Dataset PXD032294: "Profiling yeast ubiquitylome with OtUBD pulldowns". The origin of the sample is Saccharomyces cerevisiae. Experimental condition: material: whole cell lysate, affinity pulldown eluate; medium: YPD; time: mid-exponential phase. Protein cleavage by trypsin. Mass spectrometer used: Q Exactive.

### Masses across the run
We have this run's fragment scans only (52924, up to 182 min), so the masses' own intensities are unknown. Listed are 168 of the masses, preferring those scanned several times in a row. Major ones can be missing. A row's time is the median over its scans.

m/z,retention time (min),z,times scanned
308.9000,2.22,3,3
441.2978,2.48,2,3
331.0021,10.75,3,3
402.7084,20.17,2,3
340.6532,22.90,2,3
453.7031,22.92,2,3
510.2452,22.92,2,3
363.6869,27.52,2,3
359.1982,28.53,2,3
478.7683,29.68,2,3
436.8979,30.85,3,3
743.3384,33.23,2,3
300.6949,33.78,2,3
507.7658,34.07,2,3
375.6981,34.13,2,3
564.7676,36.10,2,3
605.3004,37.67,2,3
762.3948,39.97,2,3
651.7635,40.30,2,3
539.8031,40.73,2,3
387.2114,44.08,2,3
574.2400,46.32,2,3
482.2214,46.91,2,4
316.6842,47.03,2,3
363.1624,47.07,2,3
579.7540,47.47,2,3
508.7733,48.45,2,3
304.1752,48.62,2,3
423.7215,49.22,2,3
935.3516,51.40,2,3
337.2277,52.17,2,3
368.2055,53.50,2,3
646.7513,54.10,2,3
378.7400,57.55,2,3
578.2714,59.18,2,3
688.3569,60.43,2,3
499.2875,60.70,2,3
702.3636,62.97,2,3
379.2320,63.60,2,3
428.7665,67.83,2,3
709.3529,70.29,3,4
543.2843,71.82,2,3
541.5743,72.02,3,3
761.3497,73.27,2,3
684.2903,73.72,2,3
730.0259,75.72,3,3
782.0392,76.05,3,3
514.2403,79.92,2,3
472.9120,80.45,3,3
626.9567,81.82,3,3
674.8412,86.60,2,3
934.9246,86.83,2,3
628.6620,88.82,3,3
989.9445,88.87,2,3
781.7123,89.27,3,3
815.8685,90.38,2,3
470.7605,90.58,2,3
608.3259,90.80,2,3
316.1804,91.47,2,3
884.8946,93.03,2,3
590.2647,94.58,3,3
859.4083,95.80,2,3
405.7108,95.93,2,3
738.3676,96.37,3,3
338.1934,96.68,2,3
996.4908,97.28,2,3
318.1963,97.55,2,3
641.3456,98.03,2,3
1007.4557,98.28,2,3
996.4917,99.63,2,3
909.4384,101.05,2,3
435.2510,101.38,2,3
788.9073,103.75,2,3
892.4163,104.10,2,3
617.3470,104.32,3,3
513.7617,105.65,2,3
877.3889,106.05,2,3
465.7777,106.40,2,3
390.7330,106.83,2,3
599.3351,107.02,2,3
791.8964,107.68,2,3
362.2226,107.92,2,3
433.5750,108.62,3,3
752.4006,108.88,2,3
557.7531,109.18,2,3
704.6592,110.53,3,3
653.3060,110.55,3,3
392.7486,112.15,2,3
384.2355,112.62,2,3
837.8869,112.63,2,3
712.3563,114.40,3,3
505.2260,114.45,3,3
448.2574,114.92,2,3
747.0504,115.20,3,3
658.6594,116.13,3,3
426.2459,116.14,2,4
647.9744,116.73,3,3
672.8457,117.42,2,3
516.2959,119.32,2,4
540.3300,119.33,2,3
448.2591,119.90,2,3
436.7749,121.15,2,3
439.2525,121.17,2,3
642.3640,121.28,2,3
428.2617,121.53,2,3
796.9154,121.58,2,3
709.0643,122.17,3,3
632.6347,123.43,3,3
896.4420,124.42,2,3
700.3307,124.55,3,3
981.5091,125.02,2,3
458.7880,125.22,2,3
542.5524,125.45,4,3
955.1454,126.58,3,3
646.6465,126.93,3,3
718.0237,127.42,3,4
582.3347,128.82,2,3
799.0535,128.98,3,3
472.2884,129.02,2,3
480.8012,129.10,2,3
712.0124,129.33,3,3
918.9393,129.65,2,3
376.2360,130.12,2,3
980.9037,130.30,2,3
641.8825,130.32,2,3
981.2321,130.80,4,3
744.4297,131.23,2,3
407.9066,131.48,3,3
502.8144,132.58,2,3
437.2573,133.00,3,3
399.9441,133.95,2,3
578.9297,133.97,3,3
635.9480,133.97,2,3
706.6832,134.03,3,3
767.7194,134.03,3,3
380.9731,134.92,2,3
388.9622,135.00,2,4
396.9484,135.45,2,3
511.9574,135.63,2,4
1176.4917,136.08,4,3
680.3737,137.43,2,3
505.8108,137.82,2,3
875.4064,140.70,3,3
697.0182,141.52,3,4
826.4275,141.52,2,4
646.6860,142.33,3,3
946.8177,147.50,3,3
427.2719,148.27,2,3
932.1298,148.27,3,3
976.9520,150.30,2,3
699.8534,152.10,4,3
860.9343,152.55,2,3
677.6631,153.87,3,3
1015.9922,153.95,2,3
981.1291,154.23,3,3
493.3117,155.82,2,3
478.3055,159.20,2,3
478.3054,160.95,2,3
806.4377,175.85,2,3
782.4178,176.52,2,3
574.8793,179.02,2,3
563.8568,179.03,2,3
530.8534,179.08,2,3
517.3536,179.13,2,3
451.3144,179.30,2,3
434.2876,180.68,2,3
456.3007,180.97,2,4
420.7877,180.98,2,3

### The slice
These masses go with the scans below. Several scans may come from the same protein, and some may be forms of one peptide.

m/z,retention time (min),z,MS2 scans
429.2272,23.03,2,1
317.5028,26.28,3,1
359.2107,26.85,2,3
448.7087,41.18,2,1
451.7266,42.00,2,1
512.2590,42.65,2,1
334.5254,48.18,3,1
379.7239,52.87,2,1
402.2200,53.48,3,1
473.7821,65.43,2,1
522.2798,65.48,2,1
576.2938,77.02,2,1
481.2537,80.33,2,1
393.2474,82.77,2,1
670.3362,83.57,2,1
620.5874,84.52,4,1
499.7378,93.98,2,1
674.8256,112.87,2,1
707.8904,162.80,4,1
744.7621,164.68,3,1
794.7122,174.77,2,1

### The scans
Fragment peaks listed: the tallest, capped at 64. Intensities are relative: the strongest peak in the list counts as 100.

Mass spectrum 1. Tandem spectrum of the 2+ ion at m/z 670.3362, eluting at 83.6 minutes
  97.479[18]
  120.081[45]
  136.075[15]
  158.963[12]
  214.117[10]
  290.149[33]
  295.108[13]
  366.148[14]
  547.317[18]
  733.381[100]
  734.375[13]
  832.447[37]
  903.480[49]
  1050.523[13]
Best hit: AAFM(+15.99)AVGETALSR (prob. 0.90)
Protein: Sideroflexin FSF1 (FSF1, Q12029)
Fragment annotation: 733.381 is y(7), 903.480 is y(9), 120.081 is immonium F, 832.447 is y(8), 290.149 is b(3), 547.317 is y(5), 366.148 is int AFM(+15.99), 1050.523 is y(10), 295.108 is int FM(+15.99)

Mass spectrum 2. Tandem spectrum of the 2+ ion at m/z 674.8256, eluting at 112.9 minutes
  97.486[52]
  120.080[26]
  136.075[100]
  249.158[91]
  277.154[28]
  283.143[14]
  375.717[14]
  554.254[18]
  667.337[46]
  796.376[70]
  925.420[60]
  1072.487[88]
Best hit: LYFEELSYER (prob. 0.99)
Protein: Carbamoyl phosphate synthase arginine-specific large chain (CPA2, P03965)
Fragment annotation: 136.075 is immonium Y, 249.158 is a(2), 1072.487 is y(8), 796.376 is y(6), 925.420 is y(7), 667.337 is y(5), 277.154 is b(2), 120.080 is immonium F, 554.254 is y(4)

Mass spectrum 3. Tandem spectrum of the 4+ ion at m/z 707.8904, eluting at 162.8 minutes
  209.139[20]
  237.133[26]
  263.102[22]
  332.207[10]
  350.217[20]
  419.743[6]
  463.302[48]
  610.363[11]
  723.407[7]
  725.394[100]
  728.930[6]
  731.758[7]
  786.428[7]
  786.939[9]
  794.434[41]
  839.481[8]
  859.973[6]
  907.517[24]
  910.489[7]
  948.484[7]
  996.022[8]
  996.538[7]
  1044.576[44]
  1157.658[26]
Best hit: HVLIFDLGGGTFDVSLLHIAGGVYTVK (prob. 0.99)
Protein: Ribosome-associated molecular chaperone SSB2 (SSB2, P40150) (or a close relative)
Fragment annotation: 725.394 is b(6), 463.302 is b(4), 1044.576 is y(10), 794.434 is y(8), 1157.658 is y(11), 237.133 is b(2), 907.517 is y(9), 263.102 is int FD, 350.217 is b(3), 209.139 is a(2), 610.363 is b(5), 332.207 is b(3)-H2O, 996.022 is y(20)²⁺, 786.428 is y(15)²⁺, 723.407 is y(7), 910.489 is y(17)²⁺, 859.973 is y(16)²⁺, 419.743 is b(7)²⁺, 728.930 is y(14)²⁺

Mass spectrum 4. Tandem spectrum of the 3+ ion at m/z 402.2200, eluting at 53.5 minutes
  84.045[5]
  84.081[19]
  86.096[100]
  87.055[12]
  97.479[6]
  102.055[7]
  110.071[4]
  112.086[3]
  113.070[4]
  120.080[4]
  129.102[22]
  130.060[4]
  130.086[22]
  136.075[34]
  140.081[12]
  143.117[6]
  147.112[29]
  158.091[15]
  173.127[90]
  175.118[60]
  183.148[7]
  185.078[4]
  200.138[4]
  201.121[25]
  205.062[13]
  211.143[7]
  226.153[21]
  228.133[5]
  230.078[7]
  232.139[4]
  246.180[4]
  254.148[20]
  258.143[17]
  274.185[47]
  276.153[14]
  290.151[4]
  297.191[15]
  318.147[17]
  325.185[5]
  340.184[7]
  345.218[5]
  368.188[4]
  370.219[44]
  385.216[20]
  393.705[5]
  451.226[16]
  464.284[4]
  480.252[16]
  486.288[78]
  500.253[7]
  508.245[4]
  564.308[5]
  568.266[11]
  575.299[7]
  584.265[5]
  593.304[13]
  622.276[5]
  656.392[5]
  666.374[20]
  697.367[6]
Best hit: no peptide assigned

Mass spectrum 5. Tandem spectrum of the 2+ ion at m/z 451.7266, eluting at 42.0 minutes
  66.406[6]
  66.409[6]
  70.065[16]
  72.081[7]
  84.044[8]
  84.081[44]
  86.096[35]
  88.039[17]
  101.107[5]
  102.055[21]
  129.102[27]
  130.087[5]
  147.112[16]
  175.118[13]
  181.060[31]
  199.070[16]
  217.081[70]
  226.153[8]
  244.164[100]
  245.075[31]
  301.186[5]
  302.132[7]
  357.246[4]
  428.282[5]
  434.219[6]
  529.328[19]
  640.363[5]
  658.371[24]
Best hit: DEETALPK (prob. 0.99)
Protein: Uracil phosphoribosyltransferase (FUR1, P18562)
Fragment annotation: 244.164 is y(2), 217.081 is a(2), 84.081 is immonium K-NH3, 86.096 is immonium L/I, 245.075 is b(2), 129.102 is y(1)-H2O, 658.371 is y(6), 102.055 is immonium E, 529.328 is y(5), 88.039 is a(1), 147.112 is y(1), 70.065 is immonium P, 226.153 is y(2)-H2O, 84.044 is immonium E-H2O, 302.132 is int ETA, 130.087 is y(1)-NH3, 640.363 is y(6)-H2O, 428.282 is y(4), 101.107 is immonium K, 357.246 is y(3)

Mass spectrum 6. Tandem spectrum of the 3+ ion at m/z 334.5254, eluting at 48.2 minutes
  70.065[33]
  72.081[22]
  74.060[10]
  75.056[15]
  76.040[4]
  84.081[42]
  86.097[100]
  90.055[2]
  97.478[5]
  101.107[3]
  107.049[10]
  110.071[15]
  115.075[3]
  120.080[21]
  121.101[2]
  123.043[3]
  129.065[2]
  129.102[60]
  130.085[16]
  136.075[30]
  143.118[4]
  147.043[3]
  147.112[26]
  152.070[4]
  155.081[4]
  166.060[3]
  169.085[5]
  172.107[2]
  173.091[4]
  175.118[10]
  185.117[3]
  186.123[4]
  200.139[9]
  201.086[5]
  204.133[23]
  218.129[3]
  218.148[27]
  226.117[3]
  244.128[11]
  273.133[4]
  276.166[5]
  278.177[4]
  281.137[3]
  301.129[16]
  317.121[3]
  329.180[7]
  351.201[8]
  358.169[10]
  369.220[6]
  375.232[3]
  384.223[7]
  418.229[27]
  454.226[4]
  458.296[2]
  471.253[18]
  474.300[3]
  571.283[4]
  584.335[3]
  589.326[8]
Best hit: DKNLLAEAK (prob. 0.99)
Protein: Leucine--tRNA ligase, cytoplasmic (CDC60, P26637)
Fragment annotation: 86.097 is immonium L/I, 129.102 is y(1)-H2O, 84.081 is immonium K-NH3, 218.148 is y(2), 418.229 is y(4), 147.112 is y(1), 471.253 is b(4), 130.085 is y(1)-NH3, 244.128 is b(2), 358.169 is b(3), 74.060 is y(1)²⁺, 200.139 is y(2)-H2O, 329.180 is y(3)-H2O, 454.226 is b(4)-NH3, 101.107 is immonium K, 584.335 is b(5), 226.117 is b(2)-H2O

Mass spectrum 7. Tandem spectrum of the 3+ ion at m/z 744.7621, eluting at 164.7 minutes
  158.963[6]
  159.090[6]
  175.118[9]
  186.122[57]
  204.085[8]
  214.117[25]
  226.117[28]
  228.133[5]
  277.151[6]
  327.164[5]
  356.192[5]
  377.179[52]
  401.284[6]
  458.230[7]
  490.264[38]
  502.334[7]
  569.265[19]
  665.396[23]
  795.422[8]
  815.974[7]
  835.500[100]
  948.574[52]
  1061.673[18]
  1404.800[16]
Best hit: NVYLLPQTNQLLGLYTIIR (prob. 0.99)
Protein: Uracil phosphoribosyltransferase (FUR1, P18562)
Fragment annotation: 835.500 is y(7), 186.122 is a(2), 948.574 is y(8), 377.179 is b(3), 490.264 is b(4), 226.117 is int PQ, 214.117 is b(2), 665.396 is y(5), 569.265 is int PQTNQ, 1061.673 is y(9), 1404.800 is y(12), 175.118 is y(1), 502.334 is y(4), 277.151 is int YL, 401.284 is y(3), 356.192 is int NQL, 327.164 is int PQT

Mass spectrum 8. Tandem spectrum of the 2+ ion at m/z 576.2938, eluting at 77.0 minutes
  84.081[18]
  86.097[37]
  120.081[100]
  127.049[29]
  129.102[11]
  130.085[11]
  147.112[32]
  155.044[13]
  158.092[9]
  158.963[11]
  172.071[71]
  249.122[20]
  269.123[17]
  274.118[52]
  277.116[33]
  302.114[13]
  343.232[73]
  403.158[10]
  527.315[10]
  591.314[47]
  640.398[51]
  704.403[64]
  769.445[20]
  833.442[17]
Best hit: GNFEITM(+15.99)PVK (prob. 0.99)
Protein: Cruciform DNA-recognizing protein 1 (CRP1, P38845)
Fragment annotation: 120.081 is immonium F, 343.232 is y(3), 172.071 is b(2), 704.403 is y(6), 640.398 is y(6)-CH4SO, 591.314 is y(5), 86.097 is immonium L/I, 277.116 is int FE, 147.112 is y(1), 769.445 is y(7)-CH4SO, 249.122 is int FE-CO, 84.081 is immonium K-NH3, 833.442 is y(7), 302.114 is b(3)-NH3, 155.044 is b(2)-NH3, 129.102 is y(1)-H2O, 130.085 is y(1)-NH3, 527.315 is y(5)-CH4SO

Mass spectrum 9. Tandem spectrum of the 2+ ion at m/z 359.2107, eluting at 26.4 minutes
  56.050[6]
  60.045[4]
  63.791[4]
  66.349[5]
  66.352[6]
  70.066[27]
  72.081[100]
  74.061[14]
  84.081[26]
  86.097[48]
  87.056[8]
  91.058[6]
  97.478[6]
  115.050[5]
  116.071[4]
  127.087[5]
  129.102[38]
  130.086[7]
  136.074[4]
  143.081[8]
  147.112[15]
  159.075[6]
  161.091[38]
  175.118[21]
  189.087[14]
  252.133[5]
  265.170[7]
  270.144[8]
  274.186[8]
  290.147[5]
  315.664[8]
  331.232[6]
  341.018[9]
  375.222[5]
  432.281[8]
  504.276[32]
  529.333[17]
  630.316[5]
Best hit: TSPTAIK (prob. 0.90)
Protein: Altered inheritance of mitochondria protein 41, mitochondrial (AIM41, Q12032)
Fragment annotation: 86.097 is immonium L/I, 129.102 is y(1)-H2O, 161.091 is a(2), 70.066 is immonium P, 84.081 is immonium K-NH3, 529.333 is y(5), 147.112 is y(1), 74.061 is a(1), 189.087 is b(2), 270.144 is int PTA, 432.281 is y(4), 130.086 is y(1)-NH3, 265.170 is y(5)²⁺, 331.232 is y(3), 252.133 is int PTA-H2O, 60.045 is immonium S

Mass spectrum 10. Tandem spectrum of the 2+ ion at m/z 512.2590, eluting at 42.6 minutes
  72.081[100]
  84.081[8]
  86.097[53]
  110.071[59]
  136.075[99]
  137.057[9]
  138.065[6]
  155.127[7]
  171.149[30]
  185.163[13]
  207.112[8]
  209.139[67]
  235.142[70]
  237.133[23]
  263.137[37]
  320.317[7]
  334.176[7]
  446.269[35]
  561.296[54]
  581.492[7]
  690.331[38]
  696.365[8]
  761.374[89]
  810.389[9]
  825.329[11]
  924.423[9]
Best hit: VYAEN(+0.98)GITR (prob. 0.99)
Protein: Glucose-6-phosphate 1-dehydrogenase (ZWF1, P11412)
Fragment annotation: 72.081 is immonium V, 136.075 is immonium Y, 761.374 is y(7), 235.142 is a(2), 561.296 is y(5), 86.097 is immonium L/I, 690.331 is y(6), 263.137 is b(2), 446.269 is y(4), 334.176 is b(3)

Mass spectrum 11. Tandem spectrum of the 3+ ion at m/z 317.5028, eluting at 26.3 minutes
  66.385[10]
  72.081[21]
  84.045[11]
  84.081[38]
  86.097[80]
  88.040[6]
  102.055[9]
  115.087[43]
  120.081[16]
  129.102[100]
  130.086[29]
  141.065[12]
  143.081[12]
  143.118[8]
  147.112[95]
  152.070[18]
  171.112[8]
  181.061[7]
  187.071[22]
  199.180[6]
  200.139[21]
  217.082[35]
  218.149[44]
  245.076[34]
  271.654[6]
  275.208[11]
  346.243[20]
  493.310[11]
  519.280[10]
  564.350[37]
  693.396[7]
Best hit: AADEAFAKK (prob. 0.99)
Protein: Ribosome-associated molecular chaperone SSB2 (SSB2, P40150) (or a close relative)
Fragment annotation: 129.102 is y(1)-H2O, 147.112 is y(1), 115.087 is a(2), 84.081 is immonium K-NH3, 564.350 is y(5), 130.086 is y(1)-NH3, 346.243 is y(3), 120.081 is immonium F, 143.081 is b(2), 493.310 is y(4), 84.045 is immonium E-H2O, 275.208 is y(2), 102.055 is immonium E, 693.396 is y(6), 88.040 is immonium D

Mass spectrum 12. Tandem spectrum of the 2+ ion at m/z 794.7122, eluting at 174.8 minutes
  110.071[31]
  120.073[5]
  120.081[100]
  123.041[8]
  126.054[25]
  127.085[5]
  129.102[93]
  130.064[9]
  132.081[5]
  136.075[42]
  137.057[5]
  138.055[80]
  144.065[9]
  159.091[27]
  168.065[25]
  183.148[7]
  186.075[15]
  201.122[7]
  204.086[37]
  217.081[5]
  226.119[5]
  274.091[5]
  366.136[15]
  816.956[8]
Best hit: no reliable match

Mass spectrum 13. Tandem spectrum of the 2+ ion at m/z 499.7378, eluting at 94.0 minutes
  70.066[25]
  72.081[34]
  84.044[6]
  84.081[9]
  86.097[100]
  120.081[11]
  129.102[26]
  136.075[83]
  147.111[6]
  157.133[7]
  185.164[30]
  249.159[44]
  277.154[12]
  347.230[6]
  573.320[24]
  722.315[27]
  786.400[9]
Best hit: YLC(+45.99)PESLK (prob. 0.98)
Protein: Pantoate--beta-alanine ligase (PAN6, P40459)
Fragment annotation: 86.097 is immonium L/I, 136.075 is immonium Y, 249.159 is a(2), 722.315 is y(6), 129.102 is y(1)-H2O, 70.066 is immonium P, 573.320 is y(5), 277.154 is b(2), 84.081 is immonium K-NH3, 84.044 is immonium E-H2O, 347.230 is y(3), 147.111 is y(1)

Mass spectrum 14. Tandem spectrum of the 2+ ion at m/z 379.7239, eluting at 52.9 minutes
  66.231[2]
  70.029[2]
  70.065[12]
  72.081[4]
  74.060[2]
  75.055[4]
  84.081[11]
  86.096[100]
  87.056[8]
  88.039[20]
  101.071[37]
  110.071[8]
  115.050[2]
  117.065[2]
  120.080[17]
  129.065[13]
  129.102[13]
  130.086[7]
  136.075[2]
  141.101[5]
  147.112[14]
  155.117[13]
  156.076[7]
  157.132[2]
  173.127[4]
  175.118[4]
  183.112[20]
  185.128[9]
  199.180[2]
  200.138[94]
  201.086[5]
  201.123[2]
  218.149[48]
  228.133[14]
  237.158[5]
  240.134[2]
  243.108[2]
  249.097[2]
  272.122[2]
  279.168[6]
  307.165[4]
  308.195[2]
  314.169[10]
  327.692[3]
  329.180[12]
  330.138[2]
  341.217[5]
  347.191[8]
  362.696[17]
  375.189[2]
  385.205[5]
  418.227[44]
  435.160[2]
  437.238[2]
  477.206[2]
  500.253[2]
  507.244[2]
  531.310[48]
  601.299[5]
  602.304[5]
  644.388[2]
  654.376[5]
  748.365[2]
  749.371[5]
Relative to scan 6, the neutral mass is about 243.12 Da lighter. Shared peaks include scan 6's y(1), y(2) and y(4). Moved by the same mass: scan 6's b(4) to 228.133 (b(2) here), b(5) to 341.217 (b(3) here).
Best hit: NLLAEAK (prob. 0.90); else QVIAEAK (prob. 0.10)
Protein: Leucine--tRNA ligase, cytoplasmic (CDC60, P26637) (or a close relative)
Fragment annotation for the leading candidate: 86.096 is immonium L/I, 200.138 is a(2), 531.310 is y(5), 218.149 is y(2), 418.227 is y(4), 147.112 is y(1), 228.133 is b(2), 129.102 is y(1)-H2O, 329.180 is y(3)-H2O, 84.081 is immonium K-NH3, 314.169 is int LAE, 185.128 is int LA, 347.191 is y(3), 87.056 is a(1), 130.086 is y(1)-NH3, 385.205 is int LAEA, 341.217 is b(3), 201.086 is int AE, 157.132 is int LA-CO, 644.388 is y(6), 272.122 is int AEA, 201.123 is y(2)-NH3

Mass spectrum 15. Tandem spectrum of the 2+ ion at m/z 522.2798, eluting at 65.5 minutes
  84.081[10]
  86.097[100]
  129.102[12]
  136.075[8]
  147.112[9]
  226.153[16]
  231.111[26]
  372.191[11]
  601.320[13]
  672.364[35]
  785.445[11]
Best hit: (-17.03)-QFLADNPKK (prob. 0.99)
Protein: Homocysteine S-methyltransferase 2 (SAM4, Q08985)
Fragment annotation: 86.097 is immonium L/I, 672.364 is y(6), 231.111 is a(2), 226.153 is int PK, 601.320 is y(5), 129.102 is y(1)-H2O, 785.445 is y(7), 372.191 is b(3), 84.081 is immonium K-NH3, 147.112 is y(1)

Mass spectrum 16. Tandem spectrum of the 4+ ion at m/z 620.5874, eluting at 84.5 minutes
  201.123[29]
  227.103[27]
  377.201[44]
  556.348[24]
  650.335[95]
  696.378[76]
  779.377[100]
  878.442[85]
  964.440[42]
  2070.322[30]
Best hit: LNKKEEVPEPVAGPIVESSVTEK (prob. 0.60)
Protein: Cruciform DNA-recognizing protein 1 (CRP1, P38845), if the peptide is right
Fragment annotation: 779.377 is y(7), 650.335 is y(6), 878.442 is y(8), 696.378 is b(13)²⁺, 377.201 is y(3), 201.123 is int VT, 227.103 is int PE

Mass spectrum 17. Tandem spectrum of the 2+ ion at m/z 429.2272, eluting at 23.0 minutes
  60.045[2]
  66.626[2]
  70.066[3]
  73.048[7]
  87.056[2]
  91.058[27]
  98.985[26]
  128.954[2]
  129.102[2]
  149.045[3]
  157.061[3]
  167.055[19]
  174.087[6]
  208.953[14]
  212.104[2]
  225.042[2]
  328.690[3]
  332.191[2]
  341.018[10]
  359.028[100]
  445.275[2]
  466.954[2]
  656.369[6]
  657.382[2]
Best hit: NSPNIANK (prob. 0.90)
Protein: Acyl carrier protein, mitochondrial (ACP1, P32463)
Fragment annotation: 174.087 is a(2), 656.369 is y(6), 70.066 is immonium P, 328.690 is y(6)²⁺, 129.102 is y(1)-H2O, 332.191 is y(3), 445.275 is y(4), 60.045 is immonium S, 87.056 is a(1)

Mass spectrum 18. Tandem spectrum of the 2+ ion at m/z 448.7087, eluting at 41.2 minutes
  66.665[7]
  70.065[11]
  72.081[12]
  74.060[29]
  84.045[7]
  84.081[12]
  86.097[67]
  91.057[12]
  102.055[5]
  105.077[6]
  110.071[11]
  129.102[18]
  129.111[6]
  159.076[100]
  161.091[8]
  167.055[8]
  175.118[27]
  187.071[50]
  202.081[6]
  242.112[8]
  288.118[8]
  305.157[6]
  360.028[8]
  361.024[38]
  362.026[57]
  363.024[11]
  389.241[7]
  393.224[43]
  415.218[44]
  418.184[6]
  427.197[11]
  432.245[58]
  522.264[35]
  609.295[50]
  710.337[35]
Best hit: DATSEAFR (prob. 0.99)
Protein: Tryptophan synthase (TRP5, P00931)
Fragment annotation: 159.076 is a(2), 609.295 is y(5), 187.071 is b(2), 393.224 is y(3), 710.337 is y(6), 522.264 is y(4), 74.060 is immonium T, 175.118 is y(1), 288.118 is b(3), 84.045 is immonium E-H2O, 102.055 is immonium E

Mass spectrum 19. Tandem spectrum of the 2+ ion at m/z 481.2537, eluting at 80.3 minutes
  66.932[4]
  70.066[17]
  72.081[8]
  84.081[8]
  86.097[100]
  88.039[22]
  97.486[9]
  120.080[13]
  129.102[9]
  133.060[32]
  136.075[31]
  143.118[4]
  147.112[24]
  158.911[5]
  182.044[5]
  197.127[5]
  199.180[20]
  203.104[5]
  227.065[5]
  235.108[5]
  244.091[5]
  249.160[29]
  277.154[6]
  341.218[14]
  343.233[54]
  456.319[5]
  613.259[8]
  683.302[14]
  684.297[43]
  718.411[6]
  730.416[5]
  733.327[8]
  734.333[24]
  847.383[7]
Best hit: DQDFIPVK (prob. 0.75)
Protein: Heat shock protein homolog SSE2 (SSE2, P32590), if the peptide is right
Fragment annotation: 86.097 is immonium L/I, 343.233 is y(3), 147.112 is y(1), 88.039 is a(1), 70.066 is immonium P, 120.080 is immonium F, 129.102 is y(1)-H2O, 72.081 is immonium V, 84.081 is immonium K-NH3, 718.411 is y(6), 227.065 is b(2)-NH3, 456.319 is y(4), 197.127 is int PV, 244.091 is b(2)

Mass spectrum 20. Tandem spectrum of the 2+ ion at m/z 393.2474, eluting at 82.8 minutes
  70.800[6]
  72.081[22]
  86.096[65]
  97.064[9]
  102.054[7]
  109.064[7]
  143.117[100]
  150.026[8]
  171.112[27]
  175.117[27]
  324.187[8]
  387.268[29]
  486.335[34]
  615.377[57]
Best hit: GLEVLVR (prob. 0.99)
Protein: Uncharacterized protein YJR142W (YJR142W, P47173)
Fragment annotation: 143.117 is a(2), 86.096 is immonium L/I, 615.377 is y(5), 486.335 is y(4), 387.268 is y(3), 175.117 is y(1), 171.112 is b(2), 72.081 is immonium V, 102.054 is immonium E

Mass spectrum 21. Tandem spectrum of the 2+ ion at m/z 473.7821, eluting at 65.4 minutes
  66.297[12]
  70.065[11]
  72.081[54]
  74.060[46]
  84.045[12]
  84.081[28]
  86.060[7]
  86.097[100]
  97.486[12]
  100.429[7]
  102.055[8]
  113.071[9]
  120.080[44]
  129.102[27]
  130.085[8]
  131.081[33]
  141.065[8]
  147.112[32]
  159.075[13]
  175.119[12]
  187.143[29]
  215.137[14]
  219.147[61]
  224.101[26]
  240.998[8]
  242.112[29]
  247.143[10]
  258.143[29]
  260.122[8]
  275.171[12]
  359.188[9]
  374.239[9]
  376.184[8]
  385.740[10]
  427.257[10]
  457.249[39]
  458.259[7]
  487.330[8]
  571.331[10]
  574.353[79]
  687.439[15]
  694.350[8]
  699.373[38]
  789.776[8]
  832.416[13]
Best hit: GTTLSLVQK (prob. 0.99)
Protein: Single-stranded DNA-binding protein RIM1, mitochondrial (RIM1, P32445)
Fragment annotation: 86.097 is immonium L/I, 574.353 is y(5), 72.081 is immonium V, 74.060 is immonium T, 131.081 is a(2), 147.112 is y(1), 187.143 is int TL-CO, 242.112 is b(3)-H2O, 258.143 is y(2)-NH3, 84.081 is immonium K-NH3, 129.102 is y(1)-H2O, 687.439 is y(6), 215.137 is int TL, 159.075 is b(2), 275.171 is y(2), 84.045 is immonium Q-NH3, 385.740 is y(7)-H2O²⁺, 374.239 is y(3), 130.085 is y(1)-NH3, 260.122 is b(3), 487.330 is y(4), 141.065 is b(2)-H2O

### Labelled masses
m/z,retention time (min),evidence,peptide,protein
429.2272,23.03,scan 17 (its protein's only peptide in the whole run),NSPNIANK,ACP1 (rests on one peptide)
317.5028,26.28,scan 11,AADEAFAKK,SSB2 (or a close relative)
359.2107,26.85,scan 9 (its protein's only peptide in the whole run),TSPTAIK,AIM41 (rests on one peptide)
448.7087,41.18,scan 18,DATSEAFR,TRP5
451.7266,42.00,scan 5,DEETALPK,FUR1
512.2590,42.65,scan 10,VYAEN(+0.98)GITR,ZWF1
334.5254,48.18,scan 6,DKNLLAEAK,CDC60
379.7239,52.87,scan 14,NLLAEAK,CDC60 (or a close relative)
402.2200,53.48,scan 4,unassigned,-
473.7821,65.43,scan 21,GTTLSLVQK,RIM1
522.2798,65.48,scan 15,(-17.03)-QFLADNPKK,SAM4
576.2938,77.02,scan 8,GNFEITM(+15.99)PVK,CRP1
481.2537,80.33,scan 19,DQDFIPVK (uncertain),"SSE2, if the peptide is right"
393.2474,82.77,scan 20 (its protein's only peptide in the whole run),GLEVLVR,YJR142W (rests on one peptide)
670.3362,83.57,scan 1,AAFM(+15.99)AVGETALSR,FSF1
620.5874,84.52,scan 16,LNKKEEVPEPVAGPIVESSVTEK (uncertain),"CRP1, if the peptide is right"
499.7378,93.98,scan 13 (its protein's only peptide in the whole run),YLC(+45.99)PESLK,PAN6 (rests on one peptide)
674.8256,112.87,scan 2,LYFEELSYER,CPA2
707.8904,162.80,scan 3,HVLIFDLGGGTFDVSLLHIAGGVYTVK,SSB2 (or a close relative)
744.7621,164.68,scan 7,NVYLLPQTNQLLGLYTIIR,FUR1
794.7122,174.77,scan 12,unassigned,-

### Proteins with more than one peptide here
- Scans 3 and 11: 2 peptides of Ribosome-associated molecular chaperone SSB2 (SSB2, P40150). These scans cover residues 197-223 and 531-539 of its 613 residues. Each could also come from a close relative.
- Scans 5 and 7: 2 peptides of Uracil phosphoribosyltransferase (FUR1, P18562). These scans cover residues 8-26 and 111-118 of its 216 residues.
- Scans 6 and 14: 2 peptides of Leucine--tRNA ligase, cytoplasmic (CDC60, P26637). These scans cover residues 472-480 of its 1090 residues. 1 of the peptides could also come from a close relative.